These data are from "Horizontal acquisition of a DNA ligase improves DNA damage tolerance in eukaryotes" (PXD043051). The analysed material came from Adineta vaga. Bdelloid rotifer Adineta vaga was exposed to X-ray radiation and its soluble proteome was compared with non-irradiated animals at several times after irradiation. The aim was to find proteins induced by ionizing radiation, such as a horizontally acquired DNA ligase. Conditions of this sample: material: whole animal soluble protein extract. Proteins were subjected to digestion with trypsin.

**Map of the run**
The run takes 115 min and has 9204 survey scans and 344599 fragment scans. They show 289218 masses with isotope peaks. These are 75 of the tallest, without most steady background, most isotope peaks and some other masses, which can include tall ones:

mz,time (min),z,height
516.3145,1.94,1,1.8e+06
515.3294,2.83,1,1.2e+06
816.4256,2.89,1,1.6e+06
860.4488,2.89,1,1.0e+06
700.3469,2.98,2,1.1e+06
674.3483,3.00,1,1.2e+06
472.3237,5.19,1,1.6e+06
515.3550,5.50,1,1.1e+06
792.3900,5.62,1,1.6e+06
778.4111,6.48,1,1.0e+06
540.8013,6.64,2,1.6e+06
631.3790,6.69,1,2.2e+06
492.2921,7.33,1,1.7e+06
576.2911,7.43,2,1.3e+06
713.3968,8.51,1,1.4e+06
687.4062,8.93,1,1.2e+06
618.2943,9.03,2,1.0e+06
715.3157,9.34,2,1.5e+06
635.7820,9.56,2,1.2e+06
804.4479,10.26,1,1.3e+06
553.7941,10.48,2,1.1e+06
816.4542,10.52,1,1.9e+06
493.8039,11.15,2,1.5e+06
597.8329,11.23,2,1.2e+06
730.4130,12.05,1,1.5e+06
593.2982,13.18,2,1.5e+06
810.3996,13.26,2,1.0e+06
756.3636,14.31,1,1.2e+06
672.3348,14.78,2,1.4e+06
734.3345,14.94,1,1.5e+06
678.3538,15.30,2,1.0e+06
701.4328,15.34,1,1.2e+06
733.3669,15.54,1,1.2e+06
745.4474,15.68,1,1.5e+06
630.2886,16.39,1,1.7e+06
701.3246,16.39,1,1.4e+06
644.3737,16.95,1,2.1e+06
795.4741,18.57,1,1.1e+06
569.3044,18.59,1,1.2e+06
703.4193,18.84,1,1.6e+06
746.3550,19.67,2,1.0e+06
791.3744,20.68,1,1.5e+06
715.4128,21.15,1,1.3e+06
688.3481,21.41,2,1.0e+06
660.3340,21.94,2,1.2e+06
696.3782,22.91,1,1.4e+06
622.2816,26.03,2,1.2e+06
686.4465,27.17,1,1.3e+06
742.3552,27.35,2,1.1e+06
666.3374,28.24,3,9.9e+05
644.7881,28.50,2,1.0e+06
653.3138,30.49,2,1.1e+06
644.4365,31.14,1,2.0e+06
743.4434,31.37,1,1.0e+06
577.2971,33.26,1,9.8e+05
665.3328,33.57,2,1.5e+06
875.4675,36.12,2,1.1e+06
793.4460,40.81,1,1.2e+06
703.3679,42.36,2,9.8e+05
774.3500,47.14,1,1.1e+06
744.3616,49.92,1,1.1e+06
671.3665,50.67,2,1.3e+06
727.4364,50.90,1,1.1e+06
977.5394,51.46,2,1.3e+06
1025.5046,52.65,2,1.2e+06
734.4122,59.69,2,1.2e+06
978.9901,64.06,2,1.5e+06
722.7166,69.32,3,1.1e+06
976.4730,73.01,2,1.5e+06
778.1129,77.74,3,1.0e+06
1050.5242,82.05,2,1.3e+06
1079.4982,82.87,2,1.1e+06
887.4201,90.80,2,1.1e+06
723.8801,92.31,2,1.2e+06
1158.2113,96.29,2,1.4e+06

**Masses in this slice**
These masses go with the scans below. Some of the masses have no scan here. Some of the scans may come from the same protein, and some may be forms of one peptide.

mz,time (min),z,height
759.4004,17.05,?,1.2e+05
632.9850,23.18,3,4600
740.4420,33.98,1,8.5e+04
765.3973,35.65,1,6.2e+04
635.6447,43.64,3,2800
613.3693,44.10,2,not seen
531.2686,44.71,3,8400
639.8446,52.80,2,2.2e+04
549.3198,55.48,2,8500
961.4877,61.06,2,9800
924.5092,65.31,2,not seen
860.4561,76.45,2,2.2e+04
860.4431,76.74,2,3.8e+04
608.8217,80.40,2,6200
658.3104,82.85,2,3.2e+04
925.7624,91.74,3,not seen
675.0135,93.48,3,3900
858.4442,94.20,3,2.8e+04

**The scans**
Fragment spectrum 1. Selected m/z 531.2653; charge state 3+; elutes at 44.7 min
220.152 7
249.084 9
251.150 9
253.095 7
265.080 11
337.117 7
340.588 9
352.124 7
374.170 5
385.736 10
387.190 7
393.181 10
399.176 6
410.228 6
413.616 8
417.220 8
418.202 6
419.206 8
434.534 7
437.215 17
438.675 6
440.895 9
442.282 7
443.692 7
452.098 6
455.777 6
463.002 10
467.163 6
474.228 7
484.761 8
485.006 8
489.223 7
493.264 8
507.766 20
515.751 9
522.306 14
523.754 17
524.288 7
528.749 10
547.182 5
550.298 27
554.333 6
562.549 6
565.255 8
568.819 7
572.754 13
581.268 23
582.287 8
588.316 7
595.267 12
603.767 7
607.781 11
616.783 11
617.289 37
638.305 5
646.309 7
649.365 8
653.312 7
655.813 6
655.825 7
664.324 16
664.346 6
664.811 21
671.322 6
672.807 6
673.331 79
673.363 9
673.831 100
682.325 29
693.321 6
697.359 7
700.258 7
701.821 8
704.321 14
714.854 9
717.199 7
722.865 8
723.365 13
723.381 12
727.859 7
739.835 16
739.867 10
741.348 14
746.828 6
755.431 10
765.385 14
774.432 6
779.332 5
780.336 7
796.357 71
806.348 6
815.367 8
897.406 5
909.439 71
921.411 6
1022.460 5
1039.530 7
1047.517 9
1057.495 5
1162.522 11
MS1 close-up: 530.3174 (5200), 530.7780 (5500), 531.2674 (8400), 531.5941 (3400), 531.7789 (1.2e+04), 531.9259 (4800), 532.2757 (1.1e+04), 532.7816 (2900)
Annotation: -
Peptide matches: not identified

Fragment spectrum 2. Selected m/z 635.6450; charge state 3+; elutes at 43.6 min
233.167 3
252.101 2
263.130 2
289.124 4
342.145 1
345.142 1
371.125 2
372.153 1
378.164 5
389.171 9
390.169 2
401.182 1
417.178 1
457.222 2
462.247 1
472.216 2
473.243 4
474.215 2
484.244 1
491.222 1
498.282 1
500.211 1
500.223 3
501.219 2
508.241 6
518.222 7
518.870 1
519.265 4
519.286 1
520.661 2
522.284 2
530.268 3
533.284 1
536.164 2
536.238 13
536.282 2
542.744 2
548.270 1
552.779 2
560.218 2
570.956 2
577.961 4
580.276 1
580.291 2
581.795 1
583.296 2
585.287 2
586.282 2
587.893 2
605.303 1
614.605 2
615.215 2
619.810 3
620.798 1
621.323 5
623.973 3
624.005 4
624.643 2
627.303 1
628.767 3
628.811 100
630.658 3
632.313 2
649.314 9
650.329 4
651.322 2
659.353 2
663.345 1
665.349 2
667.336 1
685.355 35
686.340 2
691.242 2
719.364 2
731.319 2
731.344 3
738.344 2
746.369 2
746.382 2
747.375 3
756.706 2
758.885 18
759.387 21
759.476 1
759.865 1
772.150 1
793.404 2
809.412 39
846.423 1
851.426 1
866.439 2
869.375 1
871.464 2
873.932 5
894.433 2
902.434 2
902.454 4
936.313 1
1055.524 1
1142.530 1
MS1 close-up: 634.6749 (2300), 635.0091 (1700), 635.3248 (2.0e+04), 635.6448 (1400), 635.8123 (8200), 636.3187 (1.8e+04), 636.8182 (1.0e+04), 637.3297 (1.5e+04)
Annotation: 628.811 = y11++; 809.412 = y14++; 685.355 = y12++; 759.387 = y13++ 13C; 758.885 = y13++; 536.238 = b5; 389.171 = b4; 649.314 = b6; 518.222 = b5-H2O; 508.241 = a5; 621.323 = a6; 873.932 = y15++; 378.164 = internal ETF; 519.265 = y4; 619.810 = y11-H2O++; 731.344 = y6; 746.369 = b7; 902.434 = y16++; 580.291 = y10++; 462.247 = y3; 1142.530 = y10-NH3
Peptide matches:
1) TGETFIPGSQRPDGTWR 99%

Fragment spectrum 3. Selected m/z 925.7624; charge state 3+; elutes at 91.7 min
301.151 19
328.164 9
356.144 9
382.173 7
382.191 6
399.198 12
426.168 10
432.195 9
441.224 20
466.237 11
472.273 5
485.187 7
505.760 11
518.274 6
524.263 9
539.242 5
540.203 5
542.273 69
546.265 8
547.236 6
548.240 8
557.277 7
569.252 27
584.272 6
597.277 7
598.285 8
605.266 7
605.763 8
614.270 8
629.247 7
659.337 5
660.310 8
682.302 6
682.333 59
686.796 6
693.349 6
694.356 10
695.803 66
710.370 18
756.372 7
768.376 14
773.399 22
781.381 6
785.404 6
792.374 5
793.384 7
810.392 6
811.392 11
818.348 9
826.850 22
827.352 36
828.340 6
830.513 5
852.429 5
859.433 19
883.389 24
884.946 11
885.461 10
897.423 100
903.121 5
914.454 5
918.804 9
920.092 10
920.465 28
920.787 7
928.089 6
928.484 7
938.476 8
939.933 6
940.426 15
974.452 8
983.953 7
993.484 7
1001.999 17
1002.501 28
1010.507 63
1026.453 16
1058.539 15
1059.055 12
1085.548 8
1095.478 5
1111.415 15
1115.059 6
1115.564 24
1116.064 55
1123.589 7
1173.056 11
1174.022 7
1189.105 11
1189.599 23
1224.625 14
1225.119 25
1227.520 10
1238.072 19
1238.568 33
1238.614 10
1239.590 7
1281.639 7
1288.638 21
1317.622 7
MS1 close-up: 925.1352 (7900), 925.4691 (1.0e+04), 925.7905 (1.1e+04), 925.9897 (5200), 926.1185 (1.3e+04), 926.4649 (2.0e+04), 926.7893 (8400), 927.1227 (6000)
Annotation: 897.423 = b8; 542.273 = b5; 695.803 = b12++; 1010.507 = y9; 682.333 = y6; 827.352 = b14++ 13C; 1238.568 = b21++ 13C; 569.252 = y5; 883.389 = b15++; 826.850 = b14++; 441.224 = b4; 301.151 = y3; 1238.072 = b21++; 1026.453 = b9; 768.376 = b7; 505.760 = y9++; 1227.520 = b11; 1238.614 = y11; 920.092 = parent-NH3+++; 426.168 = internal YFD; 818.348 = b14-NH3++; 356.144 = internal PEQ(deam); 432.195 = y4; 524.263 = b5-H2O; 548.240 = b10-H2O++; 614.270 = b11++; 605.763 = b11-NH3++; 974.452 = b17-H2O++; 1123.589 = y10; 993.484 = y9-NH3; 605.266 = b11-H2O++; 485.187 = internal PEQ(deam)E; 810.392 = y7; 939.933 = b16++; 693.349 = y12++; 686.796 = b12-H2O++; 382.191 = internal LHM; 1095.478 = b10-H2O
Peptide matches:
1) HGFVTPEQ(deam)ESNYFDILSQLHMPGQ 85%
2) HGFVTPEQESN(deam)YFDILSQLHMPGQ 5%

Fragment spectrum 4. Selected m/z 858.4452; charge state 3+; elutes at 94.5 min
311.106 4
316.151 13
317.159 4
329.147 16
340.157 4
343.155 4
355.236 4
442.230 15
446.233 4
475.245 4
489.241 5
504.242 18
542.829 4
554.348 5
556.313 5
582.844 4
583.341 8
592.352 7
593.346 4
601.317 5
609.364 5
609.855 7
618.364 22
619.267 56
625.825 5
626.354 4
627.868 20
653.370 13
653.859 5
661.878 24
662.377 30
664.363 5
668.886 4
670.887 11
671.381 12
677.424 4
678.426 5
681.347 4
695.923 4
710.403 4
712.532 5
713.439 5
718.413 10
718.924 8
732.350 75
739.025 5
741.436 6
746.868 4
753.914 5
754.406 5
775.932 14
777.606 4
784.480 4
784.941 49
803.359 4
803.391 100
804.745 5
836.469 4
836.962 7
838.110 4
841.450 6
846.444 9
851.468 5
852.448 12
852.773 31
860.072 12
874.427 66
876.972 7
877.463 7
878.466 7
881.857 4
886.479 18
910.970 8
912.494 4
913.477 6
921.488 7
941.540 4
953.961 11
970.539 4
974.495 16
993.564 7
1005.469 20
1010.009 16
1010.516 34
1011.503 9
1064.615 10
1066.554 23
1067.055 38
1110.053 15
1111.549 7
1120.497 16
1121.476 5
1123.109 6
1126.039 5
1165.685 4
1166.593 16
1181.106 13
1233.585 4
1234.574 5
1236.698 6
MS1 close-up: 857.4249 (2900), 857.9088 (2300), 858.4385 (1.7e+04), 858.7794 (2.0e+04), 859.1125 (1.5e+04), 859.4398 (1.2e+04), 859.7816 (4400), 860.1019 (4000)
Annotation: 803.391 = y7; 732.350 = y6; 874.427 = y8; 619.267 = y5; 784.941 = b14++; 1067.055 = y19++ 13C; 1010.516 = y18++ 13C; 852.773 = parent-NH3+++; 662.377 = b12-NH3++; 661.878 = b12-H2O++; 1066.554 = y19++; 618.364 = b11-H2O++; 1005.469 = y9; 504.242 = y4; 1120.497 = y10; 1166.593 = y21++; 1010.009 = y18++; 1110.053 = y20++; 775.932 = b14-H2O++; 316.151 = internal SLD; 852.448 = parent-H2O+++; 670.887 = b12++; 1064.615 = b9-NH3; 718.413 = b13-H2O++; 718.924 = b13-NH3++; 583.341 = b10-NH3++; 877.463 = b16-NH3++; 921.488 = b17++; 876.972 = b16-H2O++; 1236.698 = b11-NH3; 841.450 = b15-H2O++; 582.844 = b10-H2O++; 912.494 = b17-H2O++; 1233.585 = y11; 355.236 = b3
Peptide matches:
1) QIISLIHLYTASLDMAALDEAER 99%

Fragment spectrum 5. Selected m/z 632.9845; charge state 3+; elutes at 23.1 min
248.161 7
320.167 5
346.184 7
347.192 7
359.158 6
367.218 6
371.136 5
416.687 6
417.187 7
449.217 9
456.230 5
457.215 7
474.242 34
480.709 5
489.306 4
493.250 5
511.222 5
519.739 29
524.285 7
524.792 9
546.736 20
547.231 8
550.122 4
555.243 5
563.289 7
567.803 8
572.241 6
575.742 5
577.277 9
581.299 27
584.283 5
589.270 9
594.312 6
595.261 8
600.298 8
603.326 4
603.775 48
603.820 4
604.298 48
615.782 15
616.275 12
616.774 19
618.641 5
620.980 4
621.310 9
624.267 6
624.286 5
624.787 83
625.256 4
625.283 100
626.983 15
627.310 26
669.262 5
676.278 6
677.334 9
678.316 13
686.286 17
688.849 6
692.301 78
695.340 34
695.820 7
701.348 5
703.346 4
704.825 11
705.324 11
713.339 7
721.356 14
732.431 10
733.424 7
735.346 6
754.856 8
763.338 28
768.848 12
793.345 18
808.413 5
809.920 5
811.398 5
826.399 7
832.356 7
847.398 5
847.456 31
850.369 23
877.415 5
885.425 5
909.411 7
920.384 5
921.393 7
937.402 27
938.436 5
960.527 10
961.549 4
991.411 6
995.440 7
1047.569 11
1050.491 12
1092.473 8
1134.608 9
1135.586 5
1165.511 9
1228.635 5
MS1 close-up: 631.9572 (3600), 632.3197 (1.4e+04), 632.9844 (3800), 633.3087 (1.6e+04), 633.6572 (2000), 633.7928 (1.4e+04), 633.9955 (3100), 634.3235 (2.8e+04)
Annotation: 692.301 = b5; 763.338 = b6; 937.402 = b8; 850.369 = b7; 626.983 = parent-NH3+++; 1050.491 = b9; 705.324 = b12++ 13C; 704.825 = b12++; 1165.511 = b10; 449.217 = b3; 921.393 = b8-NH3 13C; 695.820 = b12-H2O++; 909.411 = a8; 417.187 = b7-H2O++ 13C; 832.356 = b7-H2O; 416.687 = b7-H2O++; 594.312 = y11-NH3++; 735.346 = a6; 320.167 = b2; 920.384 = b8-NH3; 603.326 = y5
Peptide matches:
1) RYEENASSLDKDQ(deam)IVK picked at isotope +1 55%
2) RYEENASSLDKDQIVK picked at isotope +2 30%

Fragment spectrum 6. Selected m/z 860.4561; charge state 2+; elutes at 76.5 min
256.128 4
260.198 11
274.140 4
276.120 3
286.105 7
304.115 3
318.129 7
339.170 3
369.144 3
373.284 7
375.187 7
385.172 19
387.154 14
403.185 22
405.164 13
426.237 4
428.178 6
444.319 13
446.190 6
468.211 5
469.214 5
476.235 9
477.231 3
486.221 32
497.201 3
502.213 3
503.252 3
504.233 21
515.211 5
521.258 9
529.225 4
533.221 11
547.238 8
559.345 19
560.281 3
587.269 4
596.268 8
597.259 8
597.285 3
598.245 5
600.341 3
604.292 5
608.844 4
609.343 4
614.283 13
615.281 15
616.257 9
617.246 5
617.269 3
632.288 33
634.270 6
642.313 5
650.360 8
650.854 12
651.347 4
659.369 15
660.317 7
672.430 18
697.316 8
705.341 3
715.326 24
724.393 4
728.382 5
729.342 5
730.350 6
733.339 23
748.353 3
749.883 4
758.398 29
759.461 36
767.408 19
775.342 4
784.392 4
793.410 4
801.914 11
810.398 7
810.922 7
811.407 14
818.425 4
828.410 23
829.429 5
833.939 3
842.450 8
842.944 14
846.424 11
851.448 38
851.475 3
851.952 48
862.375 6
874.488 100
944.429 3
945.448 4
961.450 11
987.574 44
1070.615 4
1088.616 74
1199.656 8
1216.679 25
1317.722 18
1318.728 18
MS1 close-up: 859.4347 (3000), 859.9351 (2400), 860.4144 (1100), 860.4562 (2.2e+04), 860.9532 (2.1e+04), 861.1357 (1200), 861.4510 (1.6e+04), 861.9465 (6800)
Annotation: 874.488 = y8; 1088.616 = y10; 851.952 = parent-NH3++; 987.574 = y9; 851.448 = parent-H2O++; 759.461 = y7; 632.288 = b6; 486.221 = b5-H2O; 758.398 = y14-H2O++; 1216.679 = y11; 715.326 = b7-H2O; 733.339 = b7; 828.410 = b8-H2O; 403.185 = b4; 504.233 = b5; 767.408 = y14++; 385.172 = b4-H2O; 559.345 = y5; 672.430 = y6; 1318.728 = y12 13C; 1317.722 = y12; 659.369 = y12++; 405.164 = internal SSET; 614.283 = b6-H2O; 444.319 = y4; 650.854 = y12-NH3++; 260.198 = y2; 846.424 = b8; 961.450 = b9; 801.914 = y15-H2O++; 476.235 = a5; 650.360 = y12-H2O++; 1199.656 = y11-NH3; 810.922 = y15++; 318.129 = internal SET; 286.105 = internal SSE-H2O; 375.187 = a4; 373.284 = y3; 446.190 = internal SETQ; 604.292 = a6; 609.343 = y11++ 13C; 274.140 = b3; 256.128 = b3-H2O; 1070.615 = y10-H2O; 818.425 = a8; 608.844 = y11++; 944.429 = b9-NH3; 600.341 = y11-NH3++; 705.341 = a7; 304.115 = internal SSE
Peptide matches:
1) VSSETQTIDSLDALLK 99%

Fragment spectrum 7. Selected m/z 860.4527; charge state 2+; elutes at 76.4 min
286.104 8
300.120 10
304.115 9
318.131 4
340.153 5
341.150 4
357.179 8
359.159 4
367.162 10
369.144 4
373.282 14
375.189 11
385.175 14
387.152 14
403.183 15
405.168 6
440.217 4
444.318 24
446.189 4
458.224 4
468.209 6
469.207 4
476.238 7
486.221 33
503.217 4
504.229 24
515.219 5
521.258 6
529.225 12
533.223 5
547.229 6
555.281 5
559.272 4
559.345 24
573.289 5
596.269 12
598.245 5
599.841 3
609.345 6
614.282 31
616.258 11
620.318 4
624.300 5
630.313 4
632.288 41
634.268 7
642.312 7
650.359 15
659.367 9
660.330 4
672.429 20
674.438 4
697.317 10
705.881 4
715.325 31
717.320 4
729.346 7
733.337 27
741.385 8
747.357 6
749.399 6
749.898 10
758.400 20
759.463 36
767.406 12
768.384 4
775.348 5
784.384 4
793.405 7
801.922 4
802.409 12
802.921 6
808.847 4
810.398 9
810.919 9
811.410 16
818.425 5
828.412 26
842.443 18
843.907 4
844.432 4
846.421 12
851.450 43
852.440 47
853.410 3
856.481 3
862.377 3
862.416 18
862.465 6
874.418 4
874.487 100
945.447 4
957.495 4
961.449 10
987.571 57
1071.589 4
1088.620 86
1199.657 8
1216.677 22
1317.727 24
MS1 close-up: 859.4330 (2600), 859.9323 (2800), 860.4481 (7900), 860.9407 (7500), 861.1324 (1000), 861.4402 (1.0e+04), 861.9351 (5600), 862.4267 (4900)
Same precursor as scan 6 and at about the same time. Recurring here: scan 6's y8, y9, y10, y11, y12, y12++, y14++ and y15++.
Annotation: 874.487 = y8; 1088.620 = y10; 987.571 = y9; 851.450 = parent-H2O++; 632.288 = b6; 759.463 = y7; 486.221 = b5-H2O; 614.282 = b6-H2O; 715.325 = b7-H2O; 733.337 = b7; 828.412 = b8-H2O; 504.229 = b5; 559.345 = y5; 444.318 = y4; 1317.727 = y12; 1216.677 = y11; 758.400 = y14-H2O++; 672.429 = y6; 403.183 = b4; 650.359 = y12-H2O++; 385.175 = b4-H2O; 373.282 = y3; 802.409 = y15-NH3++; 767.406 = y14++; 846.421 = b8; 375.189 = a4; 961.449 = b9; 300.120 = internal SET-H2O; 304.115 = internal SSE; 659.367 = y12++; 810.919 = y15++; 286.104 = internal SSE-H2O; 1199.657 = y11-NH3; 476.238 = a5; 818.425 = a8; 446.189 = internal SETQ; 801.922 = y15-H2O++; 1071.589 = y10-NH3; 318.131 = internal SET; 458.224 = internal QTID; 359.159 = internal ETQ; 856.481 = y8-H2O; 599.841 = y11-H2O++
Peptide matches:
1) VSSETQTIDSLDALLK 99%

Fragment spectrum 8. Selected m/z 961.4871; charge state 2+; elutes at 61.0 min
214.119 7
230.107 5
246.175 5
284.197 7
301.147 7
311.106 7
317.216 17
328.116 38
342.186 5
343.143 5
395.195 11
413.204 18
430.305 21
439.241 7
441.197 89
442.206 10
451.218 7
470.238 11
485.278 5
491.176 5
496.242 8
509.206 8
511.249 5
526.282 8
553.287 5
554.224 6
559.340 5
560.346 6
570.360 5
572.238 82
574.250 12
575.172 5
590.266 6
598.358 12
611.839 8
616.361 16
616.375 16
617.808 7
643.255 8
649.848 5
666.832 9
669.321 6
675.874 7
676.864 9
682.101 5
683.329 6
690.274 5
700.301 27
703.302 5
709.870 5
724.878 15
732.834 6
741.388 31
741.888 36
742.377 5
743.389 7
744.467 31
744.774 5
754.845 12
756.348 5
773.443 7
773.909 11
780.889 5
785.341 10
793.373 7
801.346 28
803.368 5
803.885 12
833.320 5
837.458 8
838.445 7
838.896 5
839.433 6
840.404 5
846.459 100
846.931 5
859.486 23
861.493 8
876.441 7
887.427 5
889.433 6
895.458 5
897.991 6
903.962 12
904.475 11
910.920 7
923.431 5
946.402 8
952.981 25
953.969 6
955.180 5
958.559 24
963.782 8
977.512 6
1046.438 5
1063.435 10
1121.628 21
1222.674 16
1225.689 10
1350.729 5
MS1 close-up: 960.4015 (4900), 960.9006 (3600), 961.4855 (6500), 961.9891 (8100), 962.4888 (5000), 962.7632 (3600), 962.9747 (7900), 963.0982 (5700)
Annotation: 846.459 = y15++; 441.197 = b4; 572.238 = b5; 328.116 = b3; 741.888 = y13++ 13C; 744.467 = y7; 741.388 = y13++; 801.346 = b7; 700.301 = b6; 952.981 = parent-NH3++; 958.559 = y9; 859.486 = y8; 430.305 = y4; 1121.628 = y10; 413.204 = a4; 317.216 = y3; 1222.674 = y11; 616.361 = y6; 903.962 = y16++; 598.358 = y6-H2O; 946.402 = b8-H2O; 611.839 = y11++; 837.458 = y15-H2O++; 675.874 = y12++; 284.197 = internal LAV; 554.224 = b5-H2O; 803.368 = b14++; 1046.438 = b9-NH3; 1350.729 = y12; 838.896 = b15++; 559.340 = y5; 895.458 = y16-NH3++; 342.186 = internal PIM
Peptide matches:
1) DDPIMQTYVDKGELAVK 75%
2) another sequence or form 25%

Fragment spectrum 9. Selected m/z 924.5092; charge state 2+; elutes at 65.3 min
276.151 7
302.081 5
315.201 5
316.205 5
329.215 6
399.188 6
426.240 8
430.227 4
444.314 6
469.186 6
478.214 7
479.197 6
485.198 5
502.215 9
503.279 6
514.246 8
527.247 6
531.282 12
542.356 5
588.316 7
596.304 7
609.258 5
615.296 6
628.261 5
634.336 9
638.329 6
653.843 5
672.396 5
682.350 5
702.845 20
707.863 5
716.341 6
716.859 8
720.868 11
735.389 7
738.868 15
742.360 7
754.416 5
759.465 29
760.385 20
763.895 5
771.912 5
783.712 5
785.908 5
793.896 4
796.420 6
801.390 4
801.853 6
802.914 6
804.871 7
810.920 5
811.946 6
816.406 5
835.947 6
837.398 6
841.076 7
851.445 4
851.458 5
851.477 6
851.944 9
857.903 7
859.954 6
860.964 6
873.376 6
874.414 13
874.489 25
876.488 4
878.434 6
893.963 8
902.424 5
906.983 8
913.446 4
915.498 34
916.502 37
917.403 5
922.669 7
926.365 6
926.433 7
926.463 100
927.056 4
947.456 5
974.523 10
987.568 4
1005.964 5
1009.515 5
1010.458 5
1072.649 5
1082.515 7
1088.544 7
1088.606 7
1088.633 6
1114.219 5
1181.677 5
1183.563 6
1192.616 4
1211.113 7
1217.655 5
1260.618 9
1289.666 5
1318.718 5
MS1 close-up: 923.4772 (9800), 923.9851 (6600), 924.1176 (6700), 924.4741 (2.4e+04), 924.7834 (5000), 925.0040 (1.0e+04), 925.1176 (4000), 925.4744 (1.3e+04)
Against scan 6, the neutral mass is about 128.11 Da heavier. Recurring here: that scan's y4, y7, y8, y9, y10 and y15++. Shifted by that mass: scan 6's b4 to 531.282 (b5 here), b6 to 760.385 (b7 here), b8 to 974.523 (b9 here).
Annotation: 915.498 = parent-H2O++; 759.465 = y7; 874.489 = y8; 702.845 = b13++; 760.385 = b7; 531.282 = b5; 974.523 = b9; 851.944 = y16-NH3++; 514.246 = b5-NH3; 742.360 = b7-H2O; 444.314 = y4; 615.296 = b6-NH3; 1088.633 = y10; 810.920 = y15++; 785.908 = b15-H2O++; 1289.666 = b12; 315.201 = b3; 851.445 = b16++; 987.568 = y9
Peptide matches:
1) KVSSETQTIDSLDALLK 99%

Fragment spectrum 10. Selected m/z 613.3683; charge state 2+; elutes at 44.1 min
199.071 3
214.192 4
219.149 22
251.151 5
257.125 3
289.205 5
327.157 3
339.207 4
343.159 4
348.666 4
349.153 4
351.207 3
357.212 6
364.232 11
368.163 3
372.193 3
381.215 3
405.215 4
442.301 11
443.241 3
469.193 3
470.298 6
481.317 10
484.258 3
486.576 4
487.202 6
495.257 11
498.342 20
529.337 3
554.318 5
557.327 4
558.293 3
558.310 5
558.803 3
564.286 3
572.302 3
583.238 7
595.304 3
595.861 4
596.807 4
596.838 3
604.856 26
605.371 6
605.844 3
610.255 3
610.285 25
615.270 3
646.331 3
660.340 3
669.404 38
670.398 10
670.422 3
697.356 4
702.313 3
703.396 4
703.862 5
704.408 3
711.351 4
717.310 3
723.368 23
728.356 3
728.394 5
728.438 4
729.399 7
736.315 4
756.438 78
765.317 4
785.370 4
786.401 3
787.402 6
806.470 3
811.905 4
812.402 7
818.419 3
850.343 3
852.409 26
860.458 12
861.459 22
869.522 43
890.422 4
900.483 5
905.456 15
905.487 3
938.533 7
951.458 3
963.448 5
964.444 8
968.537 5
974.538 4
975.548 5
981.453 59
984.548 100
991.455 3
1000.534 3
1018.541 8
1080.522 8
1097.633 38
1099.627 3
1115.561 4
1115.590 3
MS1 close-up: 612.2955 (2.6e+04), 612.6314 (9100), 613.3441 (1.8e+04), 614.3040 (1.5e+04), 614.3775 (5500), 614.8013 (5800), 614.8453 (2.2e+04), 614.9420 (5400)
Annotation: 984.548 = y9; 756.438 = y7; 869.522 = y8; 1097.633 = y10; 669.404 = y6; 604.856 = parent-NH3++; 498.342 = y4; 442.301 = a4; 481.317 = y4-NH3; 938.533 = b9; 357.212 = b3; 470.298 = b4; 728.394 = b7; 214.192 = a2; 557.327 = b5; 529.337 = a5
Peptide matches:
1) KIDLSGNPILR 99%

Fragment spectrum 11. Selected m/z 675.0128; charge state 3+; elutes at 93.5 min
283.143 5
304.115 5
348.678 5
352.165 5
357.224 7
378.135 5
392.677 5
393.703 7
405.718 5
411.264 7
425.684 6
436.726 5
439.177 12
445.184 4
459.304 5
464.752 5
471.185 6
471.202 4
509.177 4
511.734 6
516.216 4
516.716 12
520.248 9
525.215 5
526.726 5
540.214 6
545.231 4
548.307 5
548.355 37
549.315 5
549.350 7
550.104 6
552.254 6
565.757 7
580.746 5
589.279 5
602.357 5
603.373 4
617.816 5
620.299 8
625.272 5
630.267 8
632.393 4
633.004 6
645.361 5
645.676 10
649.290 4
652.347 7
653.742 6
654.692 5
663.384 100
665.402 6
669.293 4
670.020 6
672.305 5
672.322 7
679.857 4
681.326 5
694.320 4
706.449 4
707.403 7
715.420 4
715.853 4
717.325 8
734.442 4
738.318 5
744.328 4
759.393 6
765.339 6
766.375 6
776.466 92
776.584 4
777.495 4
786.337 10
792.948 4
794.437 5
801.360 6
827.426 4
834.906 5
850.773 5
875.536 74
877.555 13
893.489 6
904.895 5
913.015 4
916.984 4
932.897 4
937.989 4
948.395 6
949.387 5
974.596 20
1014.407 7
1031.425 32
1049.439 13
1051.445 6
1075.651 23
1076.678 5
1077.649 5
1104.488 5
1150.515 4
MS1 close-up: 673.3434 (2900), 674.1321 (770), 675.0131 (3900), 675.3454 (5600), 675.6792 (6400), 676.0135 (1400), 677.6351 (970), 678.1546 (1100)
Annotation: 663.384 = y5; 776.466 = y6; 875.536 = y7; 548.355 = y4; 1031.425 = b9-H2O; 1075.651 = y9; 974.596 = y8; 1049.439 = b9; 439.177 = b7++; 516.716 = b9-NH3++; 717.325 = b6; 672.322 = b12-NH3++; 565.757 = b10-H2O++; 948.395 = b8; 525.215 = b9++; 378.135 = b3; 645.361 = y5-H2O; 516.216 = b9-H2O++
Peptide matches:
1) DDFKPNC(cam)ATVVLDFLIR 99%

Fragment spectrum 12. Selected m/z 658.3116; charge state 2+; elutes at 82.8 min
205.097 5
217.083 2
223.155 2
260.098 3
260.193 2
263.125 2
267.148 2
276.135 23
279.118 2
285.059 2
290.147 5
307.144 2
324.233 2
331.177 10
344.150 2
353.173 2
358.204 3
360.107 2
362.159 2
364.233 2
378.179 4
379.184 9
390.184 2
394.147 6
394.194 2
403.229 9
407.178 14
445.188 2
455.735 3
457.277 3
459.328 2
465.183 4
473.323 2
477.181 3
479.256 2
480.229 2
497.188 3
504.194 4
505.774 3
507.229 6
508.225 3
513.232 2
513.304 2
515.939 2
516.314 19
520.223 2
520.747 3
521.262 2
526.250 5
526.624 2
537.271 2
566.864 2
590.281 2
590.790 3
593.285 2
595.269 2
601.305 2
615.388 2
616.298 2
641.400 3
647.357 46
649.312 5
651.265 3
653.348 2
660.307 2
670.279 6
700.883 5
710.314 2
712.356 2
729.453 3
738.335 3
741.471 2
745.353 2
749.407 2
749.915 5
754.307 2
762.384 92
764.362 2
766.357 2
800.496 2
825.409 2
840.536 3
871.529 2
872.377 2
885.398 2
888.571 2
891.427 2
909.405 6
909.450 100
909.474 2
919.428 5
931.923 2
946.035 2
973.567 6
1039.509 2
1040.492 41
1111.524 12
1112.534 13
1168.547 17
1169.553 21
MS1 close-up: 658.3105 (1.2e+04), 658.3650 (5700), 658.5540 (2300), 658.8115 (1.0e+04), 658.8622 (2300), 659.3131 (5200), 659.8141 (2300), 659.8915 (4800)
Annotation: 909.450 = y7; 762.384 = y6; 647.357 = y5; 1040.492 = y8; 276.135 = b3; 1169.553 = y10 13C; 516.314 = y4; 1168.547 = y10; 407.178 = b4; 1112.534 = y9 13C; 1111.524 = y9; 403.229 = y3; 507.229 = internal FDML; 290.147 = y2; 649.312 = parent-H2O++; 205.097 = b2; 465.183 = internal AMFD; 651.265 = b6-H2O; 520.747 = y8++; 891.427 = y7-H2O; 745.353 = y6-NH3; 279.118 = internal MF
Peptide matches:
1) FGAMFDMLIDR 99%

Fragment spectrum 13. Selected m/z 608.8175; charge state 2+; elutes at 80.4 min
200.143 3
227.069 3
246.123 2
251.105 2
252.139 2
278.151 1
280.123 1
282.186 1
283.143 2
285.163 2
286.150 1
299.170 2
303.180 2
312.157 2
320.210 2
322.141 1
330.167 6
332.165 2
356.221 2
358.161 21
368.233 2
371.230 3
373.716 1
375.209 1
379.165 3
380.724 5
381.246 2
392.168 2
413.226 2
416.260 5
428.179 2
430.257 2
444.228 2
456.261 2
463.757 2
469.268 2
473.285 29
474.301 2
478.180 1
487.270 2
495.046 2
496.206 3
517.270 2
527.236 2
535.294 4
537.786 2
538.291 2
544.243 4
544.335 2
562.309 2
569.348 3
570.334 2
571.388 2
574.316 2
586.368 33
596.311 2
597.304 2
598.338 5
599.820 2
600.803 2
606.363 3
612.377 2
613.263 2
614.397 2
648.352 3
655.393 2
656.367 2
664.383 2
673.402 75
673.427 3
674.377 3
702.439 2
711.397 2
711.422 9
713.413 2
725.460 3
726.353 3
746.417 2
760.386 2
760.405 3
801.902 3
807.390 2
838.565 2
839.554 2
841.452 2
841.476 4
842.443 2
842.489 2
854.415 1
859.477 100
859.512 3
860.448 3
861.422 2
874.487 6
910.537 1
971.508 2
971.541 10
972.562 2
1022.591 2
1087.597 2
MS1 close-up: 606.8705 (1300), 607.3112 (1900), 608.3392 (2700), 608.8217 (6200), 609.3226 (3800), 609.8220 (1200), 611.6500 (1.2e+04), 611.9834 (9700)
Annotation: 859.477 = y7; 673.402 = y6; 586.368 = y5; 473.285 = y4; 358.161 = b3; 330.167 = a3; 416.260 = y3; 544.243 = b4; 841.476 = y7-H2O; 535.294 = y9-H2O++; 726.353 = b6-H2O; 371.230 = internal SLGI; 569.348 = y5-NH3; 227.069 = b2-H2O; 842.443 = y7-NH3; 613.263 = b5-H2O; 655.393 = y6-H2O; 456.261 = y4-NH3; 656.367 = y6-NH3; 972.562 = y8; 444.228 = internal WSLG; 303.180 = y2; 1087.597 = y9; 599.820 = parent-H2O++; 299.170 = internal GIQ; 286.150 = y2-NH3
Peptide matches:
1) (ac)-SDIWSLGIQR 99%

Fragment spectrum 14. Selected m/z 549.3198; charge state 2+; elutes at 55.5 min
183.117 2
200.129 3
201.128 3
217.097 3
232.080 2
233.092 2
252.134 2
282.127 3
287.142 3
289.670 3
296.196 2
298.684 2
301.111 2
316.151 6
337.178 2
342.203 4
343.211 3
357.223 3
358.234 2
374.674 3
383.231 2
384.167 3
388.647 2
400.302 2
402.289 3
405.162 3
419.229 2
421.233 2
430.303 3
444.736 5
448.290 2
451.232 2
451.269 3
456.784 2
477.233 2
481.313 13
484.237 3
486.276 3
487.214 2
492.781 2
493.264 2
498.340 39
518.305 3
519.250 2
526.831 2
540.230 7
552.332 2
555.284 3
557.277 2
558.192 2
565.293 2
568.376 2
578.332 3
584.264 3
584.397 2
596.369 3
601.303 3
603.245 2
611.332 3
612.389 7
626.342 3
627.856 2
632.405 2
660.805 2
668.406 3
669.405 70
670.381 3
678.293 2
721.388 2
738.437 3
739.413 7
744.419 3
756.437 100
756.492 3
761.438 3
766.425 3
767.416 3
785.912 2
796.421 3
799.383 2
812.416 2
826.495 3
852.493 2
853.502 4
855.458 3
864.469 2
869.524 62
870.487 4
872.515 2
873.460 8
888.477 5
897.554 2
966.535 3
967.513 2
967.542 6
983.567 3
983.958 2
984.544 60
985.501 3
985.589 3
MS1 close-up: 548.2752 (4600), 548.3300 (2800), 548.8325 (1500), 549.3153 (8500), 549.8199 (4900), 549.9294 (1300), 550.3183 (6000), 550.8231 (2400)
Compared with scan 10, this peptide measures about 128.10 Da lighter. The peaks in common include that scan's y4, y6, y7, y8 and y9. Shifted by that mass: scan 10's b4 to 342.203 (b3 here).
Annotation: 756.437 = y7; 669.405 = y6; 869.524 = y8; 984.544 = y9; 498.340 = y4; 481.313 = y4-NH3; 739.413 = y7-NH3; 612.389 = y5; 316.151 = internal DLS; 342.203 = b3; 738.437 = y7-H2O; 966.535 = y9-H2O; 967.513 = y9-NH3; 492.781 = y9++; 852.493 = y8-NH3
Peptide matches:
1) IDLSGNPILR 95%

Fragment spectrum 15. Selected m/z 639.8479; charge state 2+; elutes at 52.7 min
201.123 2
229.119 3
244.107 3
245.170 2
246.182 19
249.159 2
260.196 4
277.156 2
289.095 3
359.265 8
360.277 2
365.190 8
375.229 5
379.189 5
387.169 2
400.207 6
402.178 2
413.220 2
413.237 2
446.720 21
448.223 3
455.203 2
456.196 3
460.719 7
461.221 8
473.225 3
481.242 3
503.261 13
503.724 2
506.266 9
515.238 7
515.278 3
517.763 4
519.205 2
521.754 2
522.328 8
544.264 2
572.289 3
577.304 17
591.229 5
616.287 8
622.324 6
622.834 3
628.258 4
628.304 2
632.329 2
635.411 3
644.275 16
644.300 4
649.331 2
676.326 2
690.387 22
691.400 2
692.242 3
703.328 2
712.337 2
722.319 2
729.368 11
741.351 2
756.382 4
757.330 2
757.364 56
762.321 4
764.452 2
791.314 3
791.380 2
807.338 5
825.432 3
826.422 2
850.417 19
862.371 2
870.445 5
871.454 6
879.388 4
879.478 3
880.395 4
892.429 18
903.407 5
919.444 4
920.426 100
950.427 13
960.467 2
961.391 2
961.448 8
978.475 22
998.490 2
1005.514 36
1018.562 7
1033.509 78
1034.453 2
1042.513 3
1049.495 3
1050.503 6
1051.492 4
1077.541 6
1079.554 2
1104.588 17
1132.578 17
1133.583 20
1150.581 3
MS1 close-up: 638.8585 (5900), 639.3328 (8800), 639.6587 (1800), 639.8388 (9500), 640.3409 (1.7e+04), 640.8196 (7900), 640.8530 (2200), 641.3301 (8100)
Annotation: 920.426 = b7; 1033.509 = b8; 757.364 = b6; 1005.514 = a8; 1133.583 = b9 13C; 246.182 = y2; 892.429 = a7; 1132.578 = b9; 1104.588 = a9; 644.275 = b5; 729.368 = a6; 461.221 = b7++ 13C; 359.265 = y3; 522.328 = y4; 616.287 = a5; 1018.562 = y8-NH3; 460.719 = b7++; 515.238 = b4; 400.207 = b3; 903.407 = b7-NH3; 379.189 = b6++; 879.478 = y7; 244.107 = b2; 635.411 = y5; 764.452 = y6; 277.156 = internal LY; 249.159 = internal LY-CO
Peptide matches:
1) GWRDELYLVK 99%

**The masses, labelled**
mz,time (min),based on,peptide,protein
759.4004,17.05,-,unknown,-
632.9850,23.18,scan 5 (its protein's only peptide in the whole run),RYEENASSLDKDQ(deam)IVK picked at isotope +1 (uncertain),WIBG Mago-binding domain-containing protein (A0A814P9P4) (rests on one peptide)
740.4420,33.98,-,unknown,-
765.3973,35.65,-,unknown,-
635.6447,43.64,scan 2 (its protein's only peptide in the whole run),TGETFIPGSQRPDGTWR,WIBG Mago-binding domain-containing protein (A0A814P9P4) (rests on one peptide)
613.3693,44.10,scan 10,KIDLSGNPILR,CDP-diacylglycerol--inositol 3-phosphatidyltransferase (A0A814IEE2)
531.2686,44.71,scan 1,unknown,-
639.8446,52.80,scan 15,GWRDELYLVK,Nudix hydrolase domain-containing protein (A0A813PMA0)
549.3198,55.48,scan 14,IDLSGNPILR,CDP-diacylglycerol--inositol 3-phosphatidyltransferase (A0A814IEE2)
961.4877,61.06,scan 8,DDPIMQTYVDKGELAVK (uncertain),-
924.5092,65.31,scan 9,KVSSETQTIDSLDALLK,CDP-diacylglycerol--inositol 3-phosphatidyltransferase (A0A814IEE2)
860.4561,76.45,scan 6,VSSETQTIDSLDALLK,CDP-diacylglycerol--inositol 3-phosphatidyltransferase (A0A814IEE2)
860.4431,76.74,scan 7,VSSETQTIDSLDALLK,CDP-diacylglycerol--inositol 3-phosphatidyltransferase (A0A814IEE2)
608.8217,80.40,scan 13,(ac)-SDIWSLGIQR,a variant or close relative of Nudix hydrolase domain-containing protein (A0A813PMA0)
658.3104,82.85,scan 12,FGAMFDMLIDR,CDP-diacylglycerol--inositol 3-phosphatidyltransferase (A0A814IEE2)
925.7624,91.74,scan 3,HGFVTPEQ(deam)ESNYFDILSQLHMPGQ (site uncertain),Nudix hydrolase domain-containing protein (A0A813PMA0)
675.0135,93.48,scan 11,DDFKPNC(cam)ATVVLDFLIR,Nudix hydrolase domain-containing protein (A0A813PMA0)
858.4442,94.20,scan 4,QIISLIHLYTASLDMAALDEAER,CDP-diacylglycerol--inositol 3-phosphatidyltransferase (A0A814IEE2)

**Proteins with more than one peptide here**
- Scans 2 and 5: 2 peptides of WIBG Mago-binding domain-containing protein (JYZ213_LOCUS21474, A0A814P9P4, Adineta steineri). These scans cover residues 261-277 and 377-392 of its 409 residues.
- Scans 3, 11, 13 and 15: 4 peptides of Nudix hydrolase domain-containing protein (EDS130_LOCUS2522, A0A813PMA0, Adineta ricciae) or of its close relatives.
- Scans 4, 6, 7, 9, 10, 12 and 14: 6 peptides of CDP-diacylglycerol--inositol 3-phosphatidyltransferase (EDS130_LOCUS31551, A0A814IEE2, Adineta ricciae). These scans cover residues 12-28, 89-99, 148-158 and 218-240 of its 247 residues.